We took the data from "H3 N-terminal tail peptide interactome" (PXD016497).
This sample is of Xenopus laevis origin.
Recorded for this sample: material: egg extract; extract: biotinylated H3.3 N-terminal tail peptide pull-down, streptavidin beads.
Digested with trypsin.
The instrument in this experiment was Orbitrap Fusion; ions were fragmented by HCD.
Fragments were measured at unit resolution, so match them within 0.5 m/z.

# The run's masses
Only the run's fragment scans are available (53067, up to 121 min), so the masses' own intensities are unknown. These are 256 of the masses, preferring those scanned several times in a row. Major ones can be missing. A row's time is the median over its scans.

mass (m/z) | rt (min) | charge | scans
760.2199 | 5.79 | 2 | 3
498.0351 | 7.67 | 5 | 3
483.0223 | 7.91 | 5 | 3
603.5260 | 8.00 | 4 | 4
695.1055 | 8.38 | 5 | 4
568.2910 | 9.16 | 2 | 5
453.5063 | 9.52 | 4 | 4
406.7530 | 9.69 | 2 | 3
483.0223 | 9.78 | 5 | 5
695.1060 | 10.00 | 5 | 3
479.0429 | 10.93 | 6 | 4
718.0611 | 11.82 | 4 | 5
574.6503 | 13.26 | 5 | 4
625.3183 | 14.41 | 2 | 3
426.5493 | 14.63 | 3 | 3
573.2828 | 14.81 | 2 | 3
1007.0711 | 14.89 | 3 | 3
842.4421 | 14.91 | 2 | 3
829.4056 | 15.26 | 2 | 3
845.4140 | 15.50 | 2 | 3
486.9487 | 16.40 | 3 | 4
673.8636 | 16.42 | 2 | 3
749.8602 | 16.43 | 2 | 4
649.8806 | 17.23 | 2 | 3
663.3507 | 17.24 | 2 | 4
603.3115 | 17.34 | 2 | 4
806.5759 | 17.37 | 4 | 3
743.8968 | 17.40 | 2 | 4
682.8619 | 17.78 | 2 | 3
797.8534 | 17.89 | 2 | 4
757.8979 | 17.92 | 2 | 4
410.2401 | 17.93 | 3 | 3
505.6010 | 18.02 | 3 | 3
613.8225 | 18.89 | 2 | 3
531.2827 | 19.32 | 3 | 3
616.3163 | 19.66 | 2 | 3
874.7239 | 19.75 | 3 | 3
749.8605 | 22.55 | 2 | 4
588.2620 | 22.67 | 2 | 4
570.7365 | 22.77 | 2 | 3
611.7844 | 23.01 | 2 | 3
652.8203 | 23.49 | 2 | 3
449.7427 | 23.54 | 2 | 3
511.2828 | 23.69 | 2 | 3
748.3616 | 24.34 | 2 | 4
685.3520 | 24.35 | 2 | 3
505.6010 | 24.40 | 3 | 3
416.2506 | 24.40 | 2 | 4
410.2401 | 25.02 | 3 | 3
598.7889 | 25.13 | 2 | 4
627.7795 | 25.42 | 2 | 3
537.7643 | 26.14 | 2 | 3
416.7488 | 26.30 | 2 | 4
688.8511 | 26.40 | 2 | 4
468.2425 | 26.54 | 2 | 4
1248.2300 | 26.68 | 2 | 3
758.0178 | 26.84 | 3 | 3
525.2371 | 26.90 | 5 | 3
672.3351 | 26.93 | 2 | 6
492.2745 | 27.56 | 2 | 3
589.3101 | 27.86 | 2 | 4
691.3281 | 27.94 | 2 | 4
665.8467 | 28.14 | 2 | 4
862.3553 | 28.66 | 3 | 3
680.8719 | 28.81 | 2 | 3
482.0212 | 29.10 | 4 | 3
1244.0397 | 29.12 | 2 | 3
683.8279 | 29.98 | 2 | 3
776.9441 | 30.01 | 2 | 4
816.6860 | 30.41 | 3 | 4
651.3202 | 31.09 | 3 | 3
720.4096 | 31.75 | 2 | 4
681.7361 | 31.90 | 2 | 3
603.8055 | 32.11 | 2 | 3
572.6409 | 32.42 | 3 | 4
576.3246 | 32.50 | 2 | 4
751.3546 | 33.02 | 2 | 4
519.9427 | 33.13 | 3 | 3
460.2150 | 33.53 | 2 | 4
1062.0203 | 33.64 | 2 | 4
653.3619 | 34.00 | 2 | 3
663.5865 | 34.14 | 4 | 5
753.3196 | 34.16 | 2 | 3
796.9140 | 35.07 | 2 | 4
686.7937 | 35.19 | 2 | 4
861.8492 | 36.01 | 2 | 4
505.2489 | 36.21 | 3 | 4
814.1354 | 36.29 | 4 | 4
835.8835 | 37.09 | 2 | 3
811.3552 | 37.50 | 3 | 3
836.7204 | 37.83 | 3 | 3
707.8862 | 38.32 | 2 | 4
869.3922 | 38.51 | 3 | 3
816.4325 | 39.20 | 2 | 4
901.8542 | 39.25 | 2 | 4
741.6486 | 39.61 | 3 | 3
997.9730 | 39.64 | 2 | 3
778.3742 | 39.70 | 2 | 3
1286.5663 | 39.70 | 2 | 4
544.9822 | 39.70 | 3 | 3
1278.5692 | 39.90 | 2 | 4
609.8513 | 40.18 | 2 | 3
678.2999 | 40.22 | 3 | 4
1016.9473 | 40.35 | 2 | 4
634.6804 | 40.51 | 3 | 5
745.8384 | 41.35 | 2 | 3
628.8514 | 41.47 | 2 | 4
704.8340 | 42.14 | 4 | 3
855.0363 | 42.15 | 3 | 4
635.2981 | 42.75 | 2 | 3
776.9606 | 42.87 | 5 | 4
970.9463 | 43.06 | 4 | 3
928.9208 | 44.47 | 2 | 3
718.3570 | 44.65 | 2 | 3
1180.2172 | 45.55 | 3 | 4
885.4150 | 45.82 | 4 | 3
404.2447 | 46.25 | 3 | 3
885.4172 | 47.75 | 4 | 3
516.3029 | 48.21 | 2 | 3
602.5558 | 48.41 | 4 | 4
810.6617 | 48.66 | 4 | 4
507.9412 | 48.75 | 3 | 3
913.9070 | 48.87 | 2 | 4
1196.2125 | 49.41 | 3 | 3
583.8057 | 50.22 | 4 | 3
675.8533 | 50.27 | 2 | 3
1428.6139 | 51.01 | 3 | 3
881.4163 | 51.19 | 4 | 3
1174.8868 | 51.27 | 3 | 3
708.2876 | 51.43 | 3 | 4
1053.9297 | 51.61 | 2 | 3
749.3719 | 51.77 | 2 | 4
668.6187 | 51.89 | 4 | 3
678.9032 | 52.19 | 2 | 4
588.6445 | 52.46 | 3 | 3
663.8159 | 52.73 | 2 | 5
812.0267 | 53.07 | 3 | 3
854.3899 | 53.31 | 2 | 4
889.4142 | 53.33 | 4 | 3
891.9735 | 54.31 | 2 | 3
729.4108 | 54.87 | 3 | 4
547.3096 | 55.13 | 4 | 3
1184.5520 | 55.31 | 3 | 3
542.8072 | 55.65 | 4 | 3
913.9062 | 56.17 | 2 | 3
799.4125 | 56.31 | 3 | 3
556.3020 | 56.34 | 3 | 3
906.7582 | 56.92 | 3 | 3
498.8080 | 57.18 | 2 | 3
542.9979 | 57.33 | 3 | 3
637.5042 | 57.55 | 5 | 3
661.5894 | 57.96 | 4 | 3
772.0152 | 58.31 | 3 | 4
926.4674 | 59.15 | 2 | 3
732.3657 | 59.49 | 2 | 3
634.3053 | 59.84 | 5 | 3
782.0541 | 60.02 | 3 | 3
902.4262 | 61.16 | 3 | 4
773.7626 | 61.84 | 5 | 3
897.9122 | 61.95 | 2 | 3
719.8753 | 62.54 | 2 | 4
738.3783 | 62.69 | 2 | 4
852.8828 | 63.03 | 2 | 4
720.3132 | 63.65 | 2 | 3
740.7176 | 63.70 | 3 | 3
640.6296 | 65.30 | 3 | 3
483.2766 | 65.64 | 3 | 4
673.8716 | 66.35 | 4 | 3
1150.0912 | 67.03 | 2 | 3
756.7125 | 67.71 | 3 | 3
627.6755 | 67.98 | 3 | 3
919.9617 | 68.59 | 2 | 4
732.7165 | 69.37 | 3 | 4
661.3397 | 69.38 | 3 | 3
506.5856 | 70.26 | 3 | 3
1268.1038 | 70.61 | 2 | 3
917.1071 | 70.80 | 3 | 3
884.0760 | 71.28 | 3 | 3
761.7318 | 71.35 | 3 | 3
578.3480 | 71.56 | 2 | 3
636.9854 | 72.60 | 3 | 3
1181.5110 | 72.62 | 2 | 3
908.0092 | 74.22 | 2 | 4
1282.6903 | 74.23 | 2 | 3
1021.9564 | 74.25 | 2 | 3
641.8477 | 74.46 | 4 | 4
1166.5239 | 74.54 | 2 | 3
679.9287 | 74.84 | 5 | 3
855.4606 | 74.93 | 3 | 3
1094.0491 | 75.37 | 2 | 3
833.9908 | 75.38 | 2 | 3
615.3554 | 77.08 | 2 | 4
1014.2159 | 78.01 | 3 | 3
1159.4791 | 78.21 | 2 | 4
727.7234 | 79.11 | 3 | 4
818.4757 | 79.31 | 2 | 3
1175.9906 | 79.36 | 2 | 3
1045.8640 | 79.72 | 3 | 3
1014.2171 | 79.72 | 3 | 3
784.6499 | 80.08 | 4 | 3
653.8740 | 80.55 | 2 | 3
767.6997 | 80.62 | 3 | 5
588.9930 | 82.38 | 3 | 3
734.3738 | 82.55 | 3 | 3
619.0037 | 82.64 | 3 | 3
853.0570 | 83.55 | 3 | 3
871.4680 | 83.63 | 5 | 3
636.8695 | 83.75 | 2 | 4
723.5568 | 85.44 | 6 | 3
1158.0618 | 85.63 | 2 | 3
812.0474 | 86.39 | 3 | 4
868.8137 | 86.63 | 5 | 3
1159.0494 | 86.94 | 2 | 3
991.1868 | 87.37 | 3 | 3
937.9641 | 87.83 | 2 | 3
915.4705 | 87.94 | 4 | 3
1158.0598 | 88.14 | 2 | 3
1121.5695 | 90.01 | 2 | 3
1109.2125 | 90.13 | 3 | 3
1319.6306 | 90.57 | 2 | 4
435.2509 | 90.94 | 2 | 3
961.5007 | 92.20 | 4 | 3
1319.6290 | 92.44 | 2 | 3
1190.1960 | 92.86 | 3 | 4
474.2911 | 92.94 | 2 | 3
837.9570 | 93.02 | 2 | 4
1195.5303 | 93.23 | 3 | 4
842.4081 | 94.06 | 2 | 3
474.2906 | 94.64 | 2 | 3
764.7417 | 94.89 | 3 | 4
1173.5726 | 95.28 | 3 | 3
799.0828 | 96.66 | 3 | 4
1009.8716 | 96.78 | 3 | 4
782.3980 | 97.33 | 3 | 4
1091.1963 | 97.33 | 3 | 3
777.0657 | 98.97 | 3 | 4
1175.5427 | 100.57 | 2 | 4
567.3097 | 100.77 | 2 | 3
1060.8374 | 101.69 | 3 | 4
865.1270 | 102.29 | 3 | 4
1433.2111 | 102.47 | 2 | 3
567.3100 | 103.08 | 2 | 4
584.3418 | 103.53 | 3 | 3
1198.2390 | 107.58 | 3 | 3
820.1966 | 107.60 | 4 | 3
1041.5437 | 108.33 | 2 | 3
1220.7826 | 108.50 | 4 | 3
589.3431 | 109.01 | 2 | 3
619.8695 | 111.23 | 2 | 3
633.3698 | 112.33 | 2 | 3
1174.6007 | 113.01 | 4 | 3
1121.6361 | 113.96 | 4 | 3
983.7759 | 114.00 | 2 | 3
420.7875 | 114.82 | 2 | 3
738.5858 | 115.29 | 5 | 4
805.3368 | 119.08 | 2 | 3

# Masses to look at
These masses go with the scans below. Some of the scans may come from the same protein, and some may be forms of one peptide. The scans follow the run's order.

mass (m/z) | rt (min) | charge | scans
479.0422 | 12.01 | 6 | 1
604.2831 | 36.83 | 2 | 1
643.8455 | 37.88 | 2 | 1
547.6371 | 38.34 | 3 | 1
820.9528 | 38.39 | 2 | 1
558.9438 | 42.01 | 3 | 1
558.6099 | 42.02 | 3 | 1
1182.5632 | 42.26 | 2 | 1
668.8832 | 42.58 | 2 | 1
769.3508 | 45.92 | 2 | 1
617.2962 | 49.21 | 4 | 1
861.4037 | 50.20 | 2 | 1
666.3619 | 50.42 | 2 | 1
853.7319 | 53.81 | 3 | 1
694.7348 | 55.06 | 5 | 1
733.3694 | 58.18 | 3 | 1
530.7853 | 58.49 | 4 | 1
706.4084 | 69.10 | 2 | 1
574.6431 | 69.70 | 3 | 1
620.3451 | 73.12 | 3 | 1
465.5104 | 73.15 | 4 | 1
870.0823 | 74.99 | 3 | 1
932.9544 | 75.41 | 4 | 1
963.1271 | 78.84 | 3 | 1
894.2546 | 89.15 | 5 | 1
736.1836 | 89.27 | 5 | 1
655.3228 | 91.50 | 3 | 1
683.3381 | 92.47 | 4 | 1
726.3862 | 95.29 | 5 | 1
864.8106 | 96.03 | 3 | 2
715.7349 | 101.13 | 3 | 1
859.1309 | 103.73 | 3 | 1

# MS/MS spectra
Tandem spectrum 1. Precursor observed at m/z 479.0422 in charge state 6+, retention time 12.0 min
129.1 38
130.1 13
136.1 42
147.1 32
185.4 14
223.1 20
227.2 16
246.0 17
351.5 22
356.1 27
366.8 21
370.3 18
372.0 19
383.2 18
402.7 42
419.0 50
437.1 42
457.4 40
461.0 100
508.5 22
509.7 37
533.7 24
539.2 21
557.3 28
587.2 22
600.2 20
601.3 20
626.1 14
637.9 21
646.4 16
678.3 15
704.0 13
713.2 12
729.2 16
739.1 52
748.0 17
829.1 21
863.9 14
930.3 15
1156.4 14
Peptide call: unknown

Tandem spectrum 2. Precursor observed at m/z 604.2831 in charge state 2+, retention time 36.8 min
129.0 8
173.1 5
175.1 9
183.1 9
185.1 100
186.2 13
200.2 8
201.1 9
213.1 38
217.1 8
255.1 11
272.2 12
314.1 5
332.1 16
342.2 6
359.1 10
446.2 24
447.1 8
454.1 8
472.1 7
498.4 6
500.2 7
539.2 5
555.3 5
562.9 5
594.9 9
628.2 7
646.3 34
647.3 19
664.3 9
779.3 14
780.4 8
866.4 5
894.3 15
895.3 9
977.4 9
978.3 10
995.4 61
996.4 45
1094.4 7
Peptide call: LVTDDW[+31.9898]SSPR - highly likely, 90%
From: Zona pellucida sperm-binding protein 3 (XELAEV_18019354mg, A0A974HUC6)
Interpreted peaks: y1 (175.1) | y2 (272.2) | y3 (359.1) | y4 (446.2) | y5 (664.3) | y6 (779.3) | y7 (894.3) | y8 (995.4) | y8^2+ (498.4) | y9 (1094.4) | b2 (213.1) | b3 (314.1) | y2-NH3 (255.1) | y3-NH3 (342.2) | y5-H2O (646.3) | y8-H2O (977.4) | y8-NH3 (978.3) | a2 (185.1) | y4 M+1 (447.1) | y6 M+1 (780.4) | y7 M+1 (895.3) | y8 M+1 (996.4)

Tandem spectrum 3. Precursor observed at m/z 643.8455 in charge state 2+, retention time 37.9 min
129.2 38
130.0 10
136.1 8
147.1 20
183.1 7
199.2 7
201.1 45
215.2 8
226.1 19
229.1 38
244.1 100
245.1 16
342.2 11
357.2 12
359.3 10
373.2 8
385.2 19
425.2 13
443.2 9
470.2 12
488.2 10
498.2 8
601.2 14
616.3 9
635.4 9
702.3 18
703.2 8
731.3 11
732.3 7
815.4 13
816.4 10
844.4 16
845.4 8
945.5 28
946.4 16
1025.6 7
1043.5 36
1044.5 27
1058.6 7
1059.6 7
Peptide call: DLLTLDEKDPK - almost certain, 99%
From: Small ribosomal subunit protein uS4 (rps9, Q7ZYU4)
Interpreted peaks: y1 (147.1) | y2 (244.1) | y3 (359.3) | y5 (616.3) | y6 (731.3) | y7 (844.4) | y8 (945.5) | y9 (1058.6) | b2 (229.1) | b3 (342.2) | b4 (443.2) | b9 (1043.5) | y1-H2O (129.2) | y2-H2O (226.1) | y4-NH3 (470.2) | y6-H2O^2+ (357.2) | b4-H2O (425.2) | b9-H2O (1025.6) | a2 (201.1) | y6 M+1 (732.3) | y7 M+1 (845.4) | y8 M+1 (946.4) | b9 M+1 (1044.5)

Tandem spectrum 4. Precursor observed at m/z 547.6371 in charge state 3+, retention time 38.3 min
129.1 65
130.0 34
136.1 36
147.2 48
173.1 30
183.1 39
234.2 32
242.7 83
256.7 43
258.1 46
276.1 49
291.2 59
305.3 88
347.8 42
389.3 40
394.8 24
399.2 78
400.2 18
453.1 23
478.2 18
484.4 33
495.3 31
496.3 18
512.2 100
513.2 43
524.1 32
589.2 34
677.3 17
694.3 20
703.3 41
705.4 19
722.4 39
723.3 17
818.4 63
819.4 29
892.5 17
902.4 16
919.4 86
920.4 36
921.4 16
Peptide call: NQRIPLTDNSLIEK - almost certain, 99%
From: a variant or close relative of Large ribosomal subunit protein uL30 (rpl7.L, Q3B8I3)
Interpreted peaks: y1 (147.2) | y2 (276.1) | y3 (389.3) | y5 (589.2) | y6 (703.3) | y7 (818.4) | y8 (919.4) | b3 (399.2) | b4 (512.2) | b4^2+ (256.7) | b5^2+ (305.3) | b6 (722.4) | y1-H2O (129.1) | y8-NH3 (902.4) | b6-NH3 (705.4) | a6 (694.3) | b3 M+1 (400.2) | b4 M+1 (513.2) | b6 M+1 (723.3) | y7 M+1 (819.4) | y8 M+1 (920.4)

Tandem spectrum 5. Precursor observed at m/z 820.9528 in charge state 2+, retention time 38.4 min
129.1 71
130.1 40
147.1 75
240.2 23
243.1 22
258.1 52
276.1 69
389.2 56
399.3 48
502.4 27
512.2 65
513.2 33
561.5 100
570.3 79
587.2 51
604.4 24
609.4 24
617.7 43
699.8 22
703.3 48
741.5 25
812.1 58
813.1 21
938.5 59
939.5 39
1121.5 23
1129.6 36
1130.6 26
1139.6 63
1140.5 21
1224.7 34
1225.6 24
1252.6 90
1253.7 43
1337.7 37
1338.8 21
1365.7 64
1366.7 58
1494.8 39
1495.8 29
Same neutral mass as scan 4, in a different charge state and at about the same time. The peaks in common include that scan's b3, b4, y1, y2, y3 and y6.
Peptide call: NQRIPLTDNSLIEK - almost certain, 99%
From: a variant or close relative of Large ribosomal subunit protein uL30 (rpl7.L, Q3B8I3)
Interpreted peaks: y1 (147.1) | y2 (276.1) | y3 (389.2) | y4 (502.4) | y6 (703.3) | y10 (1129.6) | y12^2+ (699.8) | b2 (243.1) | b3 (399.3) | b4 (512.2) | b5 (609.4) | b8 (938.5) | b10 (1139.6) | b10^2+ (570.3) | b11 (1252.6) | b12 (1365.7) | b13 (1494.8) | y1-H2O (129.1) | y2-H2O (258.1) | b10-H2O (1121.5) | parent-H2O^2+ (812.1) | b8 M+1 (939.5) | y10 M+1 (1130.6) | b10 M+1 (1140.5) | b11 M+1 (1253.7) | b12 M+1 (1366.7) | b13 M+1 (1495.8)

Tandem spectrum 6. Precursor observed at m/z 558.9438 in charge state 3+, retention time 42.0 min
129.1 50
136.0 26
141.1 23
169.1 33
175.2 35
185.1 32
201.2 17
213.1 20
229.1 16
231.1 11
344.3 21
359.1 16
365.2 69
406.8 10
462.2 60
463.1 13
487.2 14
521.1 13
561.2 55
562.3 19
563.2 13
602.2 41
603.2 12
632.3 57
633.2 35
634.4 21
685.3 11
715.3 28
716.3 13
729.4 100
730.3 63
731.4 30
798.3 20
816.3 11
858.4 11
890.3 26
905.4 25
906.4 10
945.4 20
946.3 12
Peptide call: ASDKDDIAEPAVCALR with an M+1 precursor - almost certain, 99%
From: LOC398496 protein (LOC398496, Q7ZWS3)
Interpreted peaks: y1 (175.2) | y3 (359.1) | y4 (462.2) | y5 (561.2) | y6 (632.3) | y7 (729.4) | y7^2+ (365.2) | y8 (858.4) | b8 (816.3) | b9 (945.4) | b2-H2O (141.1) | b8-H2O (798.3) | b14-NH3^2+ or b14-H2O^2+ (685.3) | y4 M+1 (463.1) | y5 M+1 (562.3) | b9 M+1 (946.3)

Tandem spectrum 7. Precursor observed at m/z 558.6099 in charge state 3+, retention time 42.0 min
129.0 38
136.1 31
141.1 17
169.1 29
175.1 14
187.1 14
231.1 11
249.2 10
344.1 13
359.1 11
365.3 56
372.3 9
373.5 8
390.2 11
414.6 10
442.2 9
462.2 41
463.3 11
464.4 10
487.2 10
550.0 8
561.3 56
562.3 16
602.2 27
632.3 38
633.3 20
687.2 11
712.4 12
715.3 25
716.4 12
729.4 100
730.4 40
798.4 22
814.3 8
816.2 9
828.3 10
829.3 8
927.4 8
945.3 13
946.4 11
Peptide call: ASDKDDIAEPAVCALR - almost certain, 99%
From: LOC398496 protein (LOC398496, Q7ZWS3)
Interpreted peaks: y1 (175.1) | y3 (359.1) | y4 (462.2) | y5 (561.3) | y6 (632.3) | y7 (729.4) | y7^2+ (365.3) | b8 (816.2) | b9 (945.3) | y7-NH3 (712.4) | b2-H2O (141.1) | b8-H2O (798.4) | b9-H2O (927.4) | y4 M+1 (463.3) | y5 M+1 (562.3) | y6 M+1 (633.3) | y7 M+1 (730.4)

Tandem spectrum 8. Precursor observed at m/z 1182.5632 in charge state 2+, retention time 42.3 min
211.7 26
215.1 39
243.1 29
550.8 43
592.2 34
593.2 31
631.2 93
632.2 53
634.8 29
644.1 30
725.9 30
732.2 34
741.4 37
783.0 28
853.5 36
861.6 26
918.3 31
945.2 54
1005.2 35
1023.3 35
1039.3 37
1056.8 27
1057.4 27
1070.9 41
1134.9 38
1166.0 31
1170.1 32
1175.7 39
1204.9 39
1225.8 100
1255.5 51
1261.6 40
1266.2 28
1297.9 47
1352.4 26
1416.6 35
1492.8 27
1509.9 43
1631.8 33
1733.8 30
Peptide call: LELPQKAPAPSEQNETPEEQE - highly likely, 90%
From: Cysteine and histidine-rich domain-containing protein 1 (chordc1, Q6NUA0)
Interpreted peaks: y5 (631.2) | y6 (732.2) | y7 (861.6) | y12 (1416.6) | y18^2+ (1005.2) | b2 (243.1) | b12 (1261.6) | b16 (1733.8) | a2 (215.1)

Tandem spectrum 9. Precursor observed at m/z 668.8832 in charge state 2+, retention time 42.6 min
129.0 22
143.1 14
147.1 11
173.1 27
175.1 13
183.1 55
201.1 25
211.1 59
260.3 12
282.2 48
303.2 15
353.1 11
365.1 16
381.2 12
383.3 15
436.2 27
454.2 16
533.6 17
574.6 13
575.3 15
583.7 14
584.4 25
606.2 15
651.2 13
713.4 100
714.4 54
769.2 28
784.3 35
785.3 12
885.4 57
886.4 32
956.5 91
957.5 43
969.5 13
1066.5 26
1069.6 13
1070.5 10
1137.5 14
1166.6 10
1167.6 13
Peptide call: AVPLATAPIAEQR - almost certain, 99%
From: a variant or close relative of Coatomer subunit gamma (XELAEV_18024004mg, A0A974HPU5)
Interpreted peaks: y1 (175.1) | y2 (303.2) | y6 (713.4) | y7 (784.3) | y8 (885.4) | y9 (956.5) | y10 (1069.6) | y11 (1166.6) | b4 (381.2) | b7-H2O (606.2) | a2 (143.1) | a4 (353.1) | y6 M+1 (714.4) | y7 M+1 (785.3) | y8 M+1 (886.4) | y9 M+1 (957.5) | y10 M+1 (1070.5)

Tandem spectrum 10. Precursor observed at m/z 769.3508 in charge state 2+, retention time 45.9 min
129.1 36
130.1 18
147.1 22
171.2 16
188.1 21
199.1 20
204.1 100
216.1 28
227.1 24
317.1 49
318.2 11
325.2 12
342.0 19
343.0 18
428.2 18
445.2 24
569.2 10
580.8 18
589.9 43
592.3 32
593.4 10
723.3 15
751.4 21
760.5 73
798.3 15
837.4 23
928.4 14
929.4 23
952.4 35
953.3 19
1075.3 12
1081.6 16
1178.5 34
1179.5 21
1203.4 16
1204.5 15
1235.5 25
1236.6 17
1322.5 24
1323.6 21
Peptide call: QSSGPEDNMFQIGK - almost certain, 99%
From: Activated RNA polymerase II transcriptional coactivator p15 (sub1.S, A0A1L8HRX1)
Interpreted peaks: y1 (147.1) | y2 (204.1) | y3 (317.1) | y4 (445.2) | y5 (592.3) | y6 (723.3) | y7 (837.4) | y8 (952.4) | y9 (1081.6) | y10 (1178.5) | y10^2+ (589.9) | y11 (1235.5) | y12 (1322.5) | b2 (216.1) | y1-H2O (129.1) | y4-NH3 (428.2) | y10-H2O^2+ (580.8) | b2-NH3 (199.1) | b4-H2O (342.0) | b6-NH3 (569.2) | b8-NH3 (798.3) | b9-H2O (928.4) | b9-NH3 (929.4) | b10-H2O (1075.3) | b11-H2O (1203.4) | a2 (188.1) | parent-H2O^2+ (760.5) | y5 M+1 (593.4) | y8 M+1 (953.3) | y10 M+1 (1179.5) | y11 M+1 (1236.6) | y12 M+1 (1323.6)

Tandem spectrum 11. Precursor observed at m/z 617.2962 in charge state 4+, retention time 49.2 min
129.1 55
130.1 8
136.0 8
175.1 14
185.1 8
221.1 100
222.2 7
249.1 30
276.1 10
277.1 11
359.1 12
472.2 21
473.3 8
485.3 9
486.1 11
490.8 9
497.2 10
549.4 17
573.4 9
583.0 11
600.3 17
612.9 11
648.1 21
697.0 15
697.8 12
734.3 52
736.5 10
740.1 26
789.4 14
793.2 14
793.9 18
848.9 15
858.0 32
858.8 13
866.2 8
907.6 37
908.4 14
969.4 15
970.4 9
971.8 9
Peptide call: TFEFKVEDDEEKCEHQLALR - almost certain, 99%
From: Nucleoplasmin (npm2.L, Q6GQG6)
Interpreted peaks: y1 (175.1) | y3 (359.1) | y4 (472.2) | y5 (600.3) | y7 (866.2) | y8 (969.4) | y9^2+ (549.4) | y13^2+ (793.2) | y14^2+ (858.0) | y15^2+ (907.6) | y16^2+ (971.8) | y16^3+ (648.1) | y17^3+ (697.0) | y19^3+ (789.4) | b2 (249.1) | y14-H2O^2+ (848.9) | a2 (221.1) | b6-H2O or y18-H2O^3+ (734.3) | y18^3+ or b12-H2O^2+ (740.1) | parent-H2O^4+ (612.9) | y4 M+1 (473.3) | y8 M+1 (970.4)

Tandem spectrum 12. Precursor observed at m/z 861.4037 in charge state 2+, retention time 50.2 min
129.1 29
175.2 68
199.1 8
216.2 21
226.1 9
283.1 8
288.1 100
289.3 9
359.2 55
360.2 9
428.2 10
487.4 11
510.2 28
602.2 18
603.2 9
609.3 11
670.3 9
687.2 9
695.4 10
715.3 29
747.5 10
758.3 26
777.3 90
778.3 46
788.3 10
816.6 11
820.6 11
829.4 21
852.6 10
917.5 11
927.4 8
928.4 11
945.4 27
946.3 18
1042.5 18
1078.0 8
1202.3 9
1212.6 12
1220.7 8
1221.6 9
Relative to scan 7, the neutral mass is about 47.98 Da heavier. Recurring here: that scan's b9, y1 and y3. Shifted by that mass: that scan's y4 to 510.2, y5 to 609.3, y7 to 777.3.
Peptide call: ASDKDDIAEPAVC[+47.9847]ALR - highly likely, 90%
From: LOC398496 protein (LOC398496, Q7ZWS3)
Interpreted peaks: y1 (175.2) | y2 (288.1) | y3 (359.2) | y4 (510.2) | y5 (609.3) | y7 (777.3) | b9 (945.4) | b10 (1042.5) | b12 (1212.6) | b9-H2O (927.4) | b9-NH3 (928.4) | parent-H2O^2+ (852.6) | y3 M+1 (360.2) | y7 M+1 (778.3) | b9 M+1 (946.3)

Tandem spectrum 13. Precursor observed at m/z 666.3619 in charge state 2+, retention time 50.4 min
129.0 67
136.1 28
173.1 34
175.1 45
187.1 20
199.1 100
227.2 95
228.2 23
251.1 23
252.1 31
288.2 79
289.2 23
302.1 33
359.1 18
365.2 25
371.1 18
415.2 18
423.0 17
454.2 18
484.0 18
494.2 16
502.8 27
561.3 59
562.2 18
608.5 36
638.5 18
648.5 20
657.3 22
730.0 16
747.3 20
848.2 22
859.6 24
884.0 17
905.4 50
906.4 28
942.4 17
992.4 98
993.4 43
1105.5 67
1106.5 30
Peptide call: LLLSGTADGTDLR - almost certain, 99%
From: Ankyrin repeat domain-containing protein 17 (LOC108704484, A0A8J1M1Q9)
Interpreted peaks: y1 (175.1) | y2 (288.2) | y5 (561.3) | y7 (747.3) | y8 (848.2) | y9 (905.4) | y10 (992.4) | y11 (1105.5) | b2 (227.2) | y7-H2O^2+ (365.2) | a2 (199.1) | parent-H2O^2+ (657.3) | y5 M+1 (562.2) | y9 M+1 (906.4) | y10 M+1 (993.4) | y11 M+1 (1106.5)

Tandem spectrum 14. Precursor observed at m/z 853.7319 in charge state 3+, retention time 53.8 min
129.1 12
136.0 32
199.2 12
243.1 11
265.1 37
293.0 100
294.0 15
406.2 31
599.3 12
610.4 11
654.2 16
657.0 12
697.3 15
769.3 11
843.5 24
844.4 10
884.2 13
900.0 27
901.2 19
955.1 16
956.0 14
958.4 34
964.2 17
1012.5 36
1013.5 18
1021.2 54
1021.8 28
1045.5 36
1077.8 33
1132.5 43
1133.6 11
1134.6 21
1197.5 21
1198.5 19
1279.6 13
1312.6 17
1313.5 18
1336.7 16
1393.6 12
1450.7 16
Peptide call: YEIINQNGCLVDGKQDDSSSAFR - almost certain, 99%
From: Zona pellucida sperm-binding protein 3 (XELAEV_18019354mg, A0A974HUC6)
Interpreted peaks: y6 (654.2) | y7 (769.3) | y8 (884.2) | y9 (1012.5) | y11 (1197.5) | y11^2+ (599.3) | y12 (1312.6) | y12^2+ (657.0) | y17^2+ (900.0) | y18^2+ (964.2) | y19^2+ (1021.2) | y20^2+ (1077.8) | b2 (293.0) | b3 (406.2) | y13-H2O (1393.6) | y13-H2O^2+ (697.3) | y18-H2O^2+ (955.1) | a2 (265.1) | Y immonium (136.0) | y9 M+1 (1013.5) | y12 M+1 (1313.5)

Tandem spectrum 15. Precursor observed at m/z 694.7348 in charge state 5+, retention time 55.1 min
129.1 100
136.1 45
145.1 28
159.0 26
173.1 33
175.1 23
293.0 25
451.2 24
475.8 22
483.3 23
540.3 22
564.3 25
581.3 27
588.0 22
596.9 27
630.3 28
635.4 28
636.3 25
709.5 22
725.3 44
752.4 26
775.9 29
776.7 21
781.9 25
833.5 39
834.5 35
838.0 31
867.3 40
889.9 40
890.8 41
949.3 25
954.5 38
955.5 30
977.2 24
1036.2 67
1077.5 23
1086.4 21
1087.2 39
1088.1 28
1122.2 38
Peptide call: SAKPVGPDDMGATATYELDTEKDKDAQAIFER - almost certain, 99%
From: LOC446953 protein (rnf113a.S, A3KND7)
Interpreted peaks: y1 (175.1) | y3 (451.2) | y4 (564.3) | y5 (635.4) | y8 (949.3) | y9 (1077.5) | y10^2+ (596.9) | y13^2+ (775.9) | y14^2+ (833.5) | y15^2+ (889.9) | y16^2+ (954.5) | y17^2+ (1036.2) | y18^2+ (1086.4) | y19^2+ (1122.2) | b2 (159.0) | b5 (483.3) | b6 (540.3) | b8 (752.4) | b9 (867.3) | b16^2+ (781.9) | Y immonium (136.1)

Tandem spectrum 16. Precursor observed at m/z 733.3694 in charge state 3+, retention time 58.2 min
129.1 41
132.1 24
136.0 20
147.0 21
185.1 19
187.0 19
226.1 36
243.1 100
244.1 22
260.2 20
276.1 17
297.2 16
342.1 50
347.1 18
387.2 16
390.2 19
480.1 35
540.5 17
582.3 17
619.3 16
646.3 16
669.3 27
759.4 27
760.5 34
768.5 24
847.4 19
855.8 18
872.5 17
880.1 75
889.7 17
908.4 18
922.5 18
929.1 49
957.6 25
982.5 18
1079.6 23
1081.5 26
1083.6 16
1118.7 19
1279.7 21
Peptide call: NQVPAQNS[+79.9663]PVTTLVSHANIK - highly likely, 95%
From: Ankyrin repeat domain-containing protein 17 (LOC108704484, A0A8J1M1Q9)
Interpreted peaks: y1 (147.0) | y2 (260.2) | y5 (582.3) | y6 (669.3) | y7 (768.5) | y9 (982.5) | y10 (1083.6) | y12 (1279.7) | y17^2+ (929.1) | b2 (243.1) | b3 (342.1) | y1-H2O (129.1) | b2-NH3 (226.1) | y17-H3PO4^2+ or y16^2+ (880.1)

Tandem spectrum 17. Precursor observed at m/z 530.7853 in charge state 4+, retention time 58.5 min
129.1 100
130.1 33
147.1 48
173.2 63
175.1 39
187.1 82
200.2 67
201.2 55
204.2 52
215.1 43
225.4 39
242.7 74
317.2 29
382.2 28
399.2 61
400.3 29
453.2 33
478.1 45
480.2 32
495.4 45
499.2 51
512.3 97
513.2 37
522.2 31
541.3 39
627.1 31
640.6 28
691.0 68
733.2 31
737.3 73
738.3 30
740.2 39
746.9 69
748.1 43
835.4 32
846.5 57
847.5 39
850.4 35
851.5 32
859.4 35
Peptide call: NQRIPMTDNSLIEKYLGK - almost certain, 99%
From: Large ribosomal subunit protein uL30 (rpl7.L, Q3B8I3)
Interpreted peaks: y1 (147.1) | y2 (204.2) | y3 (317.2) | y4 (480.2) | y6 (737.3) | y7 (850.4) | y11^2+ (640.6) | y12^2+ (691.0) | b3 (399.2) | b3^2+ (200.2) | b4 (512.3) | b6 (740.2) | y1-H2O (129.1) | b3-NH3 (382.2) | a2 (215.1) | b4 M+1 (513.2) | y6 M+1 (738.3)

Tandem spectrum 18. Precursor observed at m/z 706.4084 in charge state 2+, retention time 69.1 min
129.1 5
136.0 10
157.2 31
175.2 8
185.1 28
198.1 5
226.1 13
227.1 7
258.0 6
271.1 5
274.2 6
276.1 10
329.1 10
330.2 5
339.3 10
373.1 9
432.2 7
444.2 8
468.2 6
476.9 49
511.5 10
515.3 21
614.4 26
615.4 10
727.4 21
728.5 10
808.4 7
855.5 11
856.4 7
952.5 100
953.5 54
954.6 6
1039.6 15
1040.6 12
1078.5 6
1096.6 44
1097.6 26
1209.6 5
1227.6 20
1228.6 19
Peptide call: LMQSPQIVAAVVR - almost certain, 99%
From: LOC398496 protein (LOC398496, Q7ZWS3)
Interpreted peaks: y1 (175.2) | y2 (274.2) | y4 (444.2) | y5 (515.3) | y6 (614.4) | y7 (727.4) | y8 (855.5) | y9 (952.5) | y9^2+ (476.9) | y10 (1039.6) | y1-H2O (157.2) | y10-H2O^2+ (511.5) | a4 (432.2) | a12 (1209.6) | b3 or y3 (373.1) | y6 M+1 (615.4) | y7 M+1 (728.5) | y8 M+1 (856.4) | y9 M+1 (953.5) | y10 M+1 (1040.6)

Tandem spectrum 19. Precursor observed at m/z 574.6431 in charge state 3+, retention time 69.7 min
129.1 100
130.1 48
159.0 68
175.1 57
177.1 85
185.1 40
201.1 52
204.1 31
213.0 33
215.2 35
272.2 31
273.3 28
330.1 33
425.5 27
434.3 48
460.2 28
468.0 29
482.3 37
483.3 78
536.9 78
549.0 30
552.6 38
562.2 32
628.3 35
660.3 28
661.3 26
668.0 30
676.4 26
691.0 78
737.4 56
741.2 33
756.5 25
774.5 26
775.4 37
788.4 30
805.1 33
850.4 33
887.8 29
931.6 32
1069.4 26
Against scan 17, the neutral mass is about 398.20 Da lighter. The peaks in common include scan 17's y2, y6, y7 and y12^2+.
Peptide call: IPMTDNSLIEKYLGK - almost certain, 99%
From: Large ribosomal subunit protein uL30 (rpl7.L, Q3B8I3)
Interpreted peaks: y2 (204.1) | y6 (737.4) | y7 (850.4) | y8^2+ (482.3) | y12^2+ (691.0) | y13^2+ (756.5) | y14^2+ (805.1) | b14^2+ (788.4) | y1-H2O (129.1) | b10-H2O^2+ (549.0)

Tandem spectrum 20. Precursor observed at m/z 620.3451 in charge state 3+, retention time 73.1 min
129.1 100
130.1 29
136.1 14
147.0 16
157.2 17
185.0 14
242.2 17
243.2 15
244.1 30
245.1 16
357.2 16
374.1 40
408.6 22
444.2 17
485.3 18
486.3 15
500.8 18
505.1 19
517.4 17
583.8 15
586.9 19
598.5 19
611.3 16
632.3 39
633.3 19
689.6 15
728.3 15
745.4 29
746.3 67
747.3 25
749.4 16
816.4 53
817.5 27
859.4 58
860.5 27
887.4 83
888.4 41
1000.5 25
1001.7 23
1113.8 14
Peptide call: LKDEEMIIAALDKLEK - almost certain, 99%
From: Obg-like ATPase 1 (ola1, Q7ZWM6)
Interpreted peaks: y1 (147.0) | y4 (517.4) | y5 (632.3) | y6 (745.4) | y7 (816.4) | y8 (887.4) | y8^2+ (444.2) | y9 (1000.5) | y9^2+ (500.8) | y10 (1113.8) | b2 (242.2) | b3 (357.2) | b6 (746.3) | b6^2+ (374.1) | b7 (859.4) | y1-H2O (129.1) | b6-H2O (728.3) | y5 M+1 (633.3) | b6 M+1 (747.3) | y7 M+1 (817.5) | b7 M+1 (860.5) | y8 M+1 (888.4)

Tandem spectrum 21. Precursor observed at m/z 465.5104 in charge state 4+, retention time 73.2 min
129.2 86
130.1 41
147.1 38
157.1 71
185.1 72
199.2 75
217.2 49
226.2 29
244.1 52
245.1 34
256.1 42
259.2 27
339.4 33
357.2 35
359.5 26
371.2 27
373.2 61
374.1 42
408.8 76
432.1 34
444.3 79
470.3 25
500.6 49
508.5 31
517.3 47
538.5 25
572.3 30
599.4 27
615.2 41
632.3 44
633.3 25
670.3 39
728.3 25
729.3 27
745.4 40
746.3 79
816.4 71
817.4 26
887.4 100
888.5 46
The same neutral mass as scan 20, in a different charge state and at about the same time. The peaks in common include scan 20's y1, y4, y5, y6, y7, y8, y8^2+ and y9^2+.
Peptide call: LKDEEMIIAALDKLEK - almost certain, 99%
From: Obg-like ATPase 1 (ola1, Q7ZWM6)
Interpreted peaks: y1 (147.1) | y4 (517.3) | y4^2+ (259.2) | y5 (632.3) | y6 (745.4) | y7 (816.4) | y7^2+ (408.8) | y8 (887.4) | y8^2+ (444.3) | y9^2+ (500.6) | b3 (357.2) | b5 (615.2) | b6 (746.3) | y3-H2O (371.2) | b6-H2O (728.3) | b6-NH3 (729.3) | y7 M+1 (817.4) | y8 M+1 (888.5)

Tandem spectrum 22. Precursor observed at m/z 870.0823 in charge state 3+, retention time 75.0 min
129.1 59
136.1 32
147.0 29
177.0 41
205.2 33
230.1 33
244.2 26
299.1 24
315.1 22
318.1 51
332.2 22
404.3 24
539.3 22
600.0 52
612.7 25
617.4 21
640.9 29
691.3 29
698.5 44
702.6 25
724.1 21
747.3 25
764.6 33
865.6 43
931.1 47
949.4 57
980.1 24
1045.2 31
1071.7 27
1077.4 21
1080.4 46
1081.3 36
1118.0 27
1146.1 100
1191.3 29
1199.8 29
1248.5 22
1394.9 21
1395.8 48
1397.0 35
Peptide call: GFIMAEVMKFDDFKEEGTEASVK - almost certain, 99%
From: Obg-like ATPase 1 (ola1, Q7ZWM6)
Interpreted peaks: y1 (147.0) | y4 (404.3) | y7 (691.3) | y9 (949.4) | y10 (1077.4) | y10^2+ (539.3) | y11^2+ (612.7) | y15^2+ (865.6) | y16^2+ (931.1) | y18^2+ (1045.2) | y19^2+ (1080.4) | y20^2+ (1146.1) | y20^3+ (764.6) | b2 (205.2) | b3 (318.1) | y1-H2O (129.1) | y3-H2O (315.1) | y6-NH3 (617.4) | y19-H2O^2+ (1071.7) | a2 (177.0)

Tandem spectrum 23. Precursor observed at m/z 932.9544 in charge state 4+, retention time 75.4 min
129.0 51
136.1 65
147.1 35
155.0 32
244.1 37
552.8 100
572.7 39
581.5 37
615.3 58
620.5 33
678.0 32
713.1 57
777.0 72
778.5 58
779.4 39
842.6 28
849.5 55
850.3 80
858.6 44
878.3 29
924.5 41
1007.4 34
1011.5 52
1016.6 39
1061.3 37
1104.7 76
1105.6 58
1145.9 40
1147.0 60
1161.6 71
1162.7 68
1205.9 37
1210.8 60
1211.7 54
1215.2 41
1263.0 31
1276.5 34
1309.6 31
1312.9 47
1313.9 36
Peptide call: KAPSRLNSEEQLAQYMSDAGNEFGPGTAYGNALIK with an M+1 precursor - about even, 50%; else KAPSRLN[+0.9840]SEEQLAQYMSDAGNEFGPGTAYGNALIK - less likely, 10%; else KAPSRLNSEEQLAQ[+0.9840]YMSDAGNEFGPGTAYGNALIK - less likely, 10%; else KAPSRLNSEEQ[+0.9840]LAQYMSDAGNEFGPGTAYGNALIK - less likely, 10%; else other - less likely, 20%
From: Endophilin-B1 (sh3glb1.S, A0A8J1N0I5)
Interpreted peaks, assuming the first: y1 (147.1) | y6 (615.3) | y7 (778.5) | y8 (849.5) | y11 (1104.7) | y11^2+ (552.8) | y12 (1161.6) | y12^2+ (581.5) | b13^2+ (713.1) | b14^2+ (777.0) | b15^2+ (858.6) | b21^2+ (1145.9) | b22^2+ (1210.8) | b24^2+ (1312.9) | y1-H2O (129.0) | y10 or y20^2+ (1007.4) | Y immonium (136.1) | y11 M+1 (1105.6)

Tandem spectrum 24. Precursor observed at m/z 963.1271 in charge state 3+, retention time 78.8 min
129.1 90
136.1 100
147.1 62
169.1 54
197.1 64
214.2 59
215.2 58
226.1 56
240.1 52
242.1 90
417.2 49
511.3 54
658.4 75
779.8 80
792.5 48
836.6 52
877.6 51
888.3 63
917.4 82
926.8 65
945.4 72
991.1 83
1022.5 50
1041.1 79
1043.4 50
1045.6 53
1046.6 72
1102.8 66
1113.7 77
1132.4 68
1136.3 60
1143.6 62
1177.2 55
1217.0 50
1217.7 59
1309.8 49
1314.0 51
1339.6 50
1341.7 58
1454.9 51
Peptide call: no reliable match

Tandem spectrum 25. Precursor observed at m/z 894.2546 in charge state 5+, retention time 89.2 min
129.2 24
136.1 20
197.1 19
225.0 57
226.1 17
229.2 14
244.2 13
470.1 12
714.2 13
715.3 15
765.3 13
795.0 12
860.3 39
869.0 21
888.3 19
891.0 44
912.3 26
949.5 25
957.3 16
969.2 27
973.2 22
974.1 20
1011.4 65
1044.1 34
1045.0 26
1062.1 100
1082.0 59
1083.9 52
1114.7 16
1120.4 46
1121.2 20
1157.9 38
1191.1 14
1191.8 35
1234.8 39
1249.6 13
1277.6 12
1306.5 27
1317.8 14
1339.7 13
Peptide call: none found

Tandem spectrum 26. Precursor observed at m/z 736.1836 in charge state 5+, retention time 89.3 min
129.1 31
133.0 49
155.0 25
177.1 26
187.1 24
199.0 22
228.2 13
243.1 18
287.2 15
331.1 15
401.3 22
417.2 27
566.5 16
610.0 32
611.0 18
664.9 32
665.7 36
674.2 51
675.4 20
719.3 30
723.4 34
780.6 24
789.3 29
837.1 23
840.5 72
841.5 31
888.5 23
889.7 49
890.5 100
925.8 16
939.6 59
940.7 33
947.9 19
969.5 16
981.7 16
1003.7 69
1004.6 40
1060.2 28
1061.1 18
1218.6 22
Peptide call: KGNTPLWLAANGGHFDVVQLLVQSGADVDAADNRK - highly likely, 90%
From: Ankyrin repeat and KH domain-containing protein 1 isoform X1 (LOC108710905, A0A1L8GXE6)
Interpreted peaks: y3 (417.2) | y6 (674.2) | y7 (789.3) | y8 (888.5) | y11^2+ (566.5) | y12 (1218.6) | y12^2+ (610.0) | y14^2+ (723.4) | b4 (401.3) | b9 (981.7) | b16^2+ (840.5) | b17^2+ (889.7) | b18^2+ (939.6) | b19^2+ (1003.7) | b20^2+ (1060.2) | y1-H2O (129.1) | y6 M+1 (675.4)

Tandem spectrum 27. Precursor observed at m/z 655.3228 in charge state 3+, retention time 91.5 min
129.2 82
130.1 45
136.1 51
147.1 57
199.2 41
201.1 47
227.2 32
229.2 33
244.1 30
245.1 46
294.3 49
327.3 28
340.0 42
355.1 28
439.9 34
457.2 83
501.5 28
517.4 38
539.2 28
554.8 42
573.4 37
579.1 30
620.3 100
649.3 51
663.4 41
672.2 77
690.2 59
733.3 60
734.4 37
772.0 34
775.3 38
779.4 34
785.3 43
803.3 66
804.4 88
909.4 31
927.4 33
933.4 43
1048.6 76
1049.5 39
Peptide call: ETKDTDIIDEAIYYFK - almost certain, 99%
From: Actin-related protein 2/3 complex subunit 3-A (arpc3-a, A1DPK7) (or a close relative)
Interpreted peaks: y1 (147.1) | y2 (294.3) | y3 (457.2) | y3^2+ (229.2) | y4 (620.3) | y5 (733.3) | y6 (804.4) | y7 (933.4) | y8 (1048.6) | b6 (690.2) | b15^2+ (909.4) | b7-H2O (785.3) | b7 or y13^2+ (803.3) | parent-H2O^3+ (649.3) | Y immonium (136.1) | y5 M+1 (734.4) | y8 M+1 (1049.5)

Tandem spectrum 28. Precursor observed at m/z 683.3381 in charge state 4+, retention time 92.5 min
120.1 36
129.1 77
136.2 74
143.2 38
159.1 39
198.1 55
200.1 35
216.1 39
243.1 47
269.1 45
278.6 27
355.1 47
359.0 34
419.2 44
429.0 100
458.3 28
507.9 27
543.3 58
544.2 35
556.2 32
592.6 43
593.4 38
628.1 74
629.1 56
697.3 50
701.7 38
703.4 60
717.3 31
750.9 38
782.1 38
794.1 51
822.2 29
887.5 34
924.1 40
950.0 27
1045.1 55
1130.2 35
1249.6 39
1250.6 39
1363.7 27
Peptide call: GASAGQGLGNAFLSHISACDGIFHLMR - highly likely, 90%
From: Obg-like ATPase 1 (ola1, Q7ZWM6)
Interpreted peaks: y3 (419.2) | y4 (556.2) | y4^2+ (278.6) | y5 (703.4) | y11 (1249.6) | y14^2+ (794.1) | y16^2+ (924.1) | y19^2+ (1045.1) | y19^3+ (697.3) | y21^2+ (1130.2) | b2 (129.1) | b3 (216.1) | b3-H2O (198.1) | b4-H2O (269.1) | F immonium (120.1)

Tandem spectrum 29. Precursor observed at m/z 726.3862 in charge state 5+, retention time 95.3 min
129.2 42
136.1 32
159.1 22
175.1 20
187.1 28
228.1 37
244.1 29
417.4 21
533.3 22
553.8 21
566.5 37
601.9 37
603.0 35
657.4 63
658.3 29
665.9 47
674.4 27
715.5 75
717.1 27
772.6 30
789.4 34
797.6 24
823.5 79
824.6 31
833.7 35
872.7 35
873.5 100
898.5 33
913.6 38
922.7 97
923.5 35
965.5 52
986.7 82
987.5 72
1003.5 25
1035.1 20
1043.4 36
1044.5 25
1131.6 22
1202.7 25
Peptide call: KGNTPLWLAANGGHLDVVQLLVQAGADVDAADNRK with an M+1 precursor - more likely than not, 80%; else KGNTPLWLAAN[+0.9840]GGHLDVVQLLVQAGADVDAADNRK - less likely, 10%; else other - less likely, 10%
From: Ankyrin repeat domain-containing protein 17 (LOC108704484, A0A8J1M1Q9)
Interpreted peaks, assuming the first: y3 (417.4) | y6 (674.4) | y7 (789.4) | y9 (1003.5) | y11 (1131.6) | y11^2+ (566.5) | y12^2+ (601.9) | y13^2+ (665.9) | y14^2+ (715.5) | b7 (797.6) | b16^2+ (823.5) | b17^2+ (872.7) | b18^2+ (922.7) | b19^2+ (986.7) | b20^2+ (1043.4) | y1-H2O (129.2) | y12 or y23^2+ (1202.7) | W immonium (159.1)

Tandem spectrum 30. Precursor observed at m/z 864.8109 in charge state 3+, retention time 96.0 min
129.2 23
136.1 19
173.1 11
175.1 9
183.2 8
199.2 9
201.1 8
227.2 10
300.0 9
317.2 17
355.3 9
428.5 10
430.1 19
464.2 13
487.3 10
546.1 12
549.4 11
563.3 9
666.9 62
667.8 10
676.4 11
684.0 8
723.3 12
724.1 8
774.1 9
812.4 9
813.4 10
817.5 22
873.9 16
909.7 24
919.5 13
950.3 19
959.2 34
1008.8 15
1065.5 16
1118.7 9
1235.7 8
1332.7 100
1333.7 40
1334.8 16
Peptide call: ISNDFVVALSTLPAVDHQVVAVAAR - almost certain, 99%
From: Trans-1,2-dihydrobenzene-1,2-diol dehydrogenase (dhdh, Q6DKE0)
Interpreted peaks: y1 (175.1) | y3 (317.2) | y5 (487.3) | y8 (813.4) | y10 (1065.5) | y12 (1235.7) | y13 (1332.7) | y13^2+ (666.9) | y14^2+ (723.3) | y15^2+ (774.1) | y16^2+ (817.5) | y17^2+ (873.9) | y18^2+ (909.7) | y19^2+ (959.2) | y20^2+ (1008.8) | b2 (201.1) | b4 (430.1) | b6 (676.4) | a2 (173.1) | y13 M+1 (1333.7)

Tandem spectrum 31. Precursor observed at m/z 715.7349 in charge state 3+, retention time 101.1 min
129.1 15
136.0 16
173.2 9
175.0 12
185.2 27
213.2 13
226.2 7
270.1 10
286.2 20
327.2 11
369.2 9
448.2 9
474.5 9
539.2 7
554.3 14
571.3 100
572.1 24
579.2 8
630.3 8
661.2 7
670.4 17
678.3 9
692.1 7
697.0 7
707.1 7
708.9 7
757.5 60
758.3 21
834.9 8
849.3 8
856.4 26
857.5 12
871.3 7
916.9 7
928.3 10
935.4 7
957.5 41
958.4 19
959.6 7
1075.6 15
Peptide call: VLNSTYIINGLTVSVPGLER - about even, 50%; else VLNSTYILNGLTVSVPGLER - about even, 50%
I/L variants: identical fragment masses.
From: Coatomer subunit gamma (XELAEV_18024004mg, A0A974HPU5)
Interpreted peaks, assuming the first: y1 (175.0) | y4 (474.5) | y5 (571.3) | y6 (670.4) | y7 (757.5) | y8 (856.4) | y9 (957.5) | b2 (213.2) | b3 (327.2) | b6 (678.3) | b10 (1075.6) | y5-NH3 (554.3) | b6-NH3 (661.2) | a2 (185.2) | y5^2+ or y2-H2O (286.2) | Y immonium (136.0) | y5 M+1 (572.1) | y7 M+1 (758.3) | y8 M+1 (857.5) | y9 M+1 (958.4)

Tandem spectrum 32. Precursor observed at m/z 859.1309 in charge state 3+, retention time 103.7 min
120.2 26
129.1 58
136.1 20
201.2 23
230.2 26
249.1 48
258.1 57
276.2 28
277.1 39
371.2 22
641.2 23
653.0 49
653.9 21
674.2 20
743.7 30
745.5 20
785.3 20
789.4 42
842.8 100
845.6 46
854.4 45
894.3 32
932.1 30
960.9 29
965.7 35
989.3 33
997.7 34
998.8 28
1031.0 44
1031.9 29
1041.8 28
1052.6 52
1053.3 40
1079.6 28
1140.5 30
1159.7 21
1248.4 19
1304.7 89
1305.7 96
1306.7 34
Peptide call: QEIFQEQLAAIPEFKELGPLFK - highly likely, 90%
From: Coatomer subunit gamma (XELAEV_18024004mg, A0A974HPU5)
Interpreted peaks: y6 (674.2) | y11 (1304.7) | y11^2+ (653.0) | y17^2+ (965.7) | y20^2+ (1159.7) | b2 (258.1) | b3 (371.2) | y1-H2O (129.1) | y2-H2O (276.2) | y7-H2O (785.3) | b10-H2O (1140.5) | a2 (230.2) | F immonium (120.2)

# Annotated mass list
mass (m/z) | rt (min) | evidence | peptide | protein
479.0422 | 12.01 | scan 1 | unknown | -
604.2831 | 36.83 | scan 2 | LVTDDW[+31.9898]SSPR | Zona pellucida sperm-binding protein 3 (A0A974HUC6)
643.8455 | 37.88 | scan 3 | DLLTLDEKDPK | rps9
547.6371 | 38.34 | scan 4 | NQRIPLTDNSLIEK | a variant or close relative of rpl7.L
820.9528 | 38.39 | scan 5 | NQRIPLTDNSLIEK | a variant or close relative of rpl7.L
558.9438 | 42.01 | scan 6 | ASDKDDIAEPAVCALR with an M+1 precursor | LOC398496 protein (Q7ZWS3)
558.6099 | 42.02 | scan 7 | ASDKDDIAEPAVCALR | LOC398496 protein (Q7ZWS3)
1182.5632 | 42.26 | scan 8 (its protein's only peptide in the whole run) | LELPQKAPAPSEQNETPEEQE | chordc1 (rests on one peptide)
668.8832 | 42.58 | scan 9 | AVPLATAPIAEQR | a variant or close relative of Coatomer subunit gamma (A0A974HPU5)
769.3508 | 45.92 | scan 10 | QSSGPEDNMFQIGK | sub1.S
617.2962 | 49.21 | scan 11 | TFEFKVEDDEEKCEHQLALR | npm2.L
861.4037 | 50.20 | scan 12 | ASDKDDIAEPAVC[+47.9847]ALR | LOC398496 protein (Q7ZWS3)
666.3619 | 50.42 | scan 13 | LLLSGTADGTDLR | Ankyrin repeat domain-containing protein 17 (A0A8J1M1Q9)
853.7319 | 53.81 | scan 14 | YEIINQNGCLVDGKQDDSSSAFR | Zona pellucida sperm-binding protein 3 (A0A974HUC6)
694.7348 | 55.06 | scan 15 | SAKPVGPDDMGATATYELDTEKDKDAQAIFER | rnf113a.S
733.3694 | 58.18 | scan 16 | NQVPAQNS[+79.9663]PVTTLVSHANIK | Ankyrin repeat domain-containing protein 17 (A0A8J1M1Q9)
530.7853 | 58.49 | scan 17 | NQRIPMTDNSLIEKYLGK | rpl7.L
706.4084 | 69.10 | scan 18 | LMQSPQIVAAVVR | LOC398496 protein (Q7ZWS3)
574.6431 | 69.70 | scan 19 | IPMTDNSLIEKYLGK | rpl7.L
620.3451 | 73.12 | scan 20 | LKDEEMIIAALDKLEK | ola1
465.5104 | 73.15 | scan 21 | LKDEEMIIAALDKLEK | ola1
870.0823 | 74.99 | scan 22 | GFIMAEVMKFDDFKEEGTEASVK | ola1
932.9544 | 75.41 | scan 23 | KAPSRLNSEEQLAQYMSDAGNEFGPGTAYGNALIK with an M+1 precursor (modification uncertain) | sh3glb1.S
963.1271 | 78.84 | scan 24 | unknown | -
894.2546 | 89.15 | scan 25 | unknown | -
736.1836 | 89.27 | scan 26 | KGNTPLWLAANGGHFDVVQLLVQSGADVDAADNRK | Ankyrin repeat and KH domain-containing protein 1 isoform X1 (A0A1L8GXE6)
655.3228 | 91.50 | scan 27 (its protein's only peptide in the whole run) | ETKDTDIIDEAIYYFK | arpc3-a (or a close relative) (rests on one peptide)
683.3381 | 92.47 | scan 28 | GASAGQGLGNAFLSHISACDGIFHLMR | ola1
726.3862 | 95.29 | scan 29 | KGNTPLWLAANGGHLDVVQLLVQAGADVDAADNRK with an M+1 precursor (modification uncertain) | Ankyrin repeat domain-containing protein 17 (A0A8J1M1Q9)
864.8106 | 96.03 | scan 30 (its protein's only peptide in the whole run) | ISNDFVVALSTLPAVDHQVVAVAAR | dhdh (rests on one peptide)
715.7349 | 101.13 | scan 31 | VLNSTYIINGLTVSVPGLER (I or L uncertain) | Coatomer subunit gamma (A0A974HPU5)
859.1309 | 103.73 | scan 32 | QEIFQEQLAAIPEFKELGPLFK | Coatomer subunit gamma (A0A974HPU5)

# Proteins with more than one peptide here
- Scans 2 and 14: 2 peptides of Zona pellucida sperm-binding protein 3 (XELAEV_18019354mg, A0A974HUC6). These scans cover residues 203-212 and 258-280 of its 462 residues.
- Scans 4, 5, 17 and 19: 3 peptides of Large ribosomal subunit protein uL30 (rpl7.L, Q3B8I3) or of its close relatives.
- Scans 6, 7, 12 and 18: 2 peptides of LOC398496 protein (LOC398496, Q7ZWS3). These scans cover residues 208-220 and 474-489 of its 769 residues.
- Scans 9, 31 and 32: 3 peptides of Coatomer subunit gamma (XELAEV_18024004mg, A0A974HPU5) or of its close relatives.
- Scans 13, 16 and 29: 3 peptides of Ankyrin repeat domain-containing protein 17 (LOC108704484, A0A8J1M1Q9). These scans cover residues 150-162, 1349-1383 and 2190-2209 of its 2599 residues.
- Scans 20, 21, 22 and 28: 3 peptides of Obg-like ATPase 1 (ola1, Q7ZWM6). These scans cover residues 99-125, 154-169 and 341-363 of its 396 residues.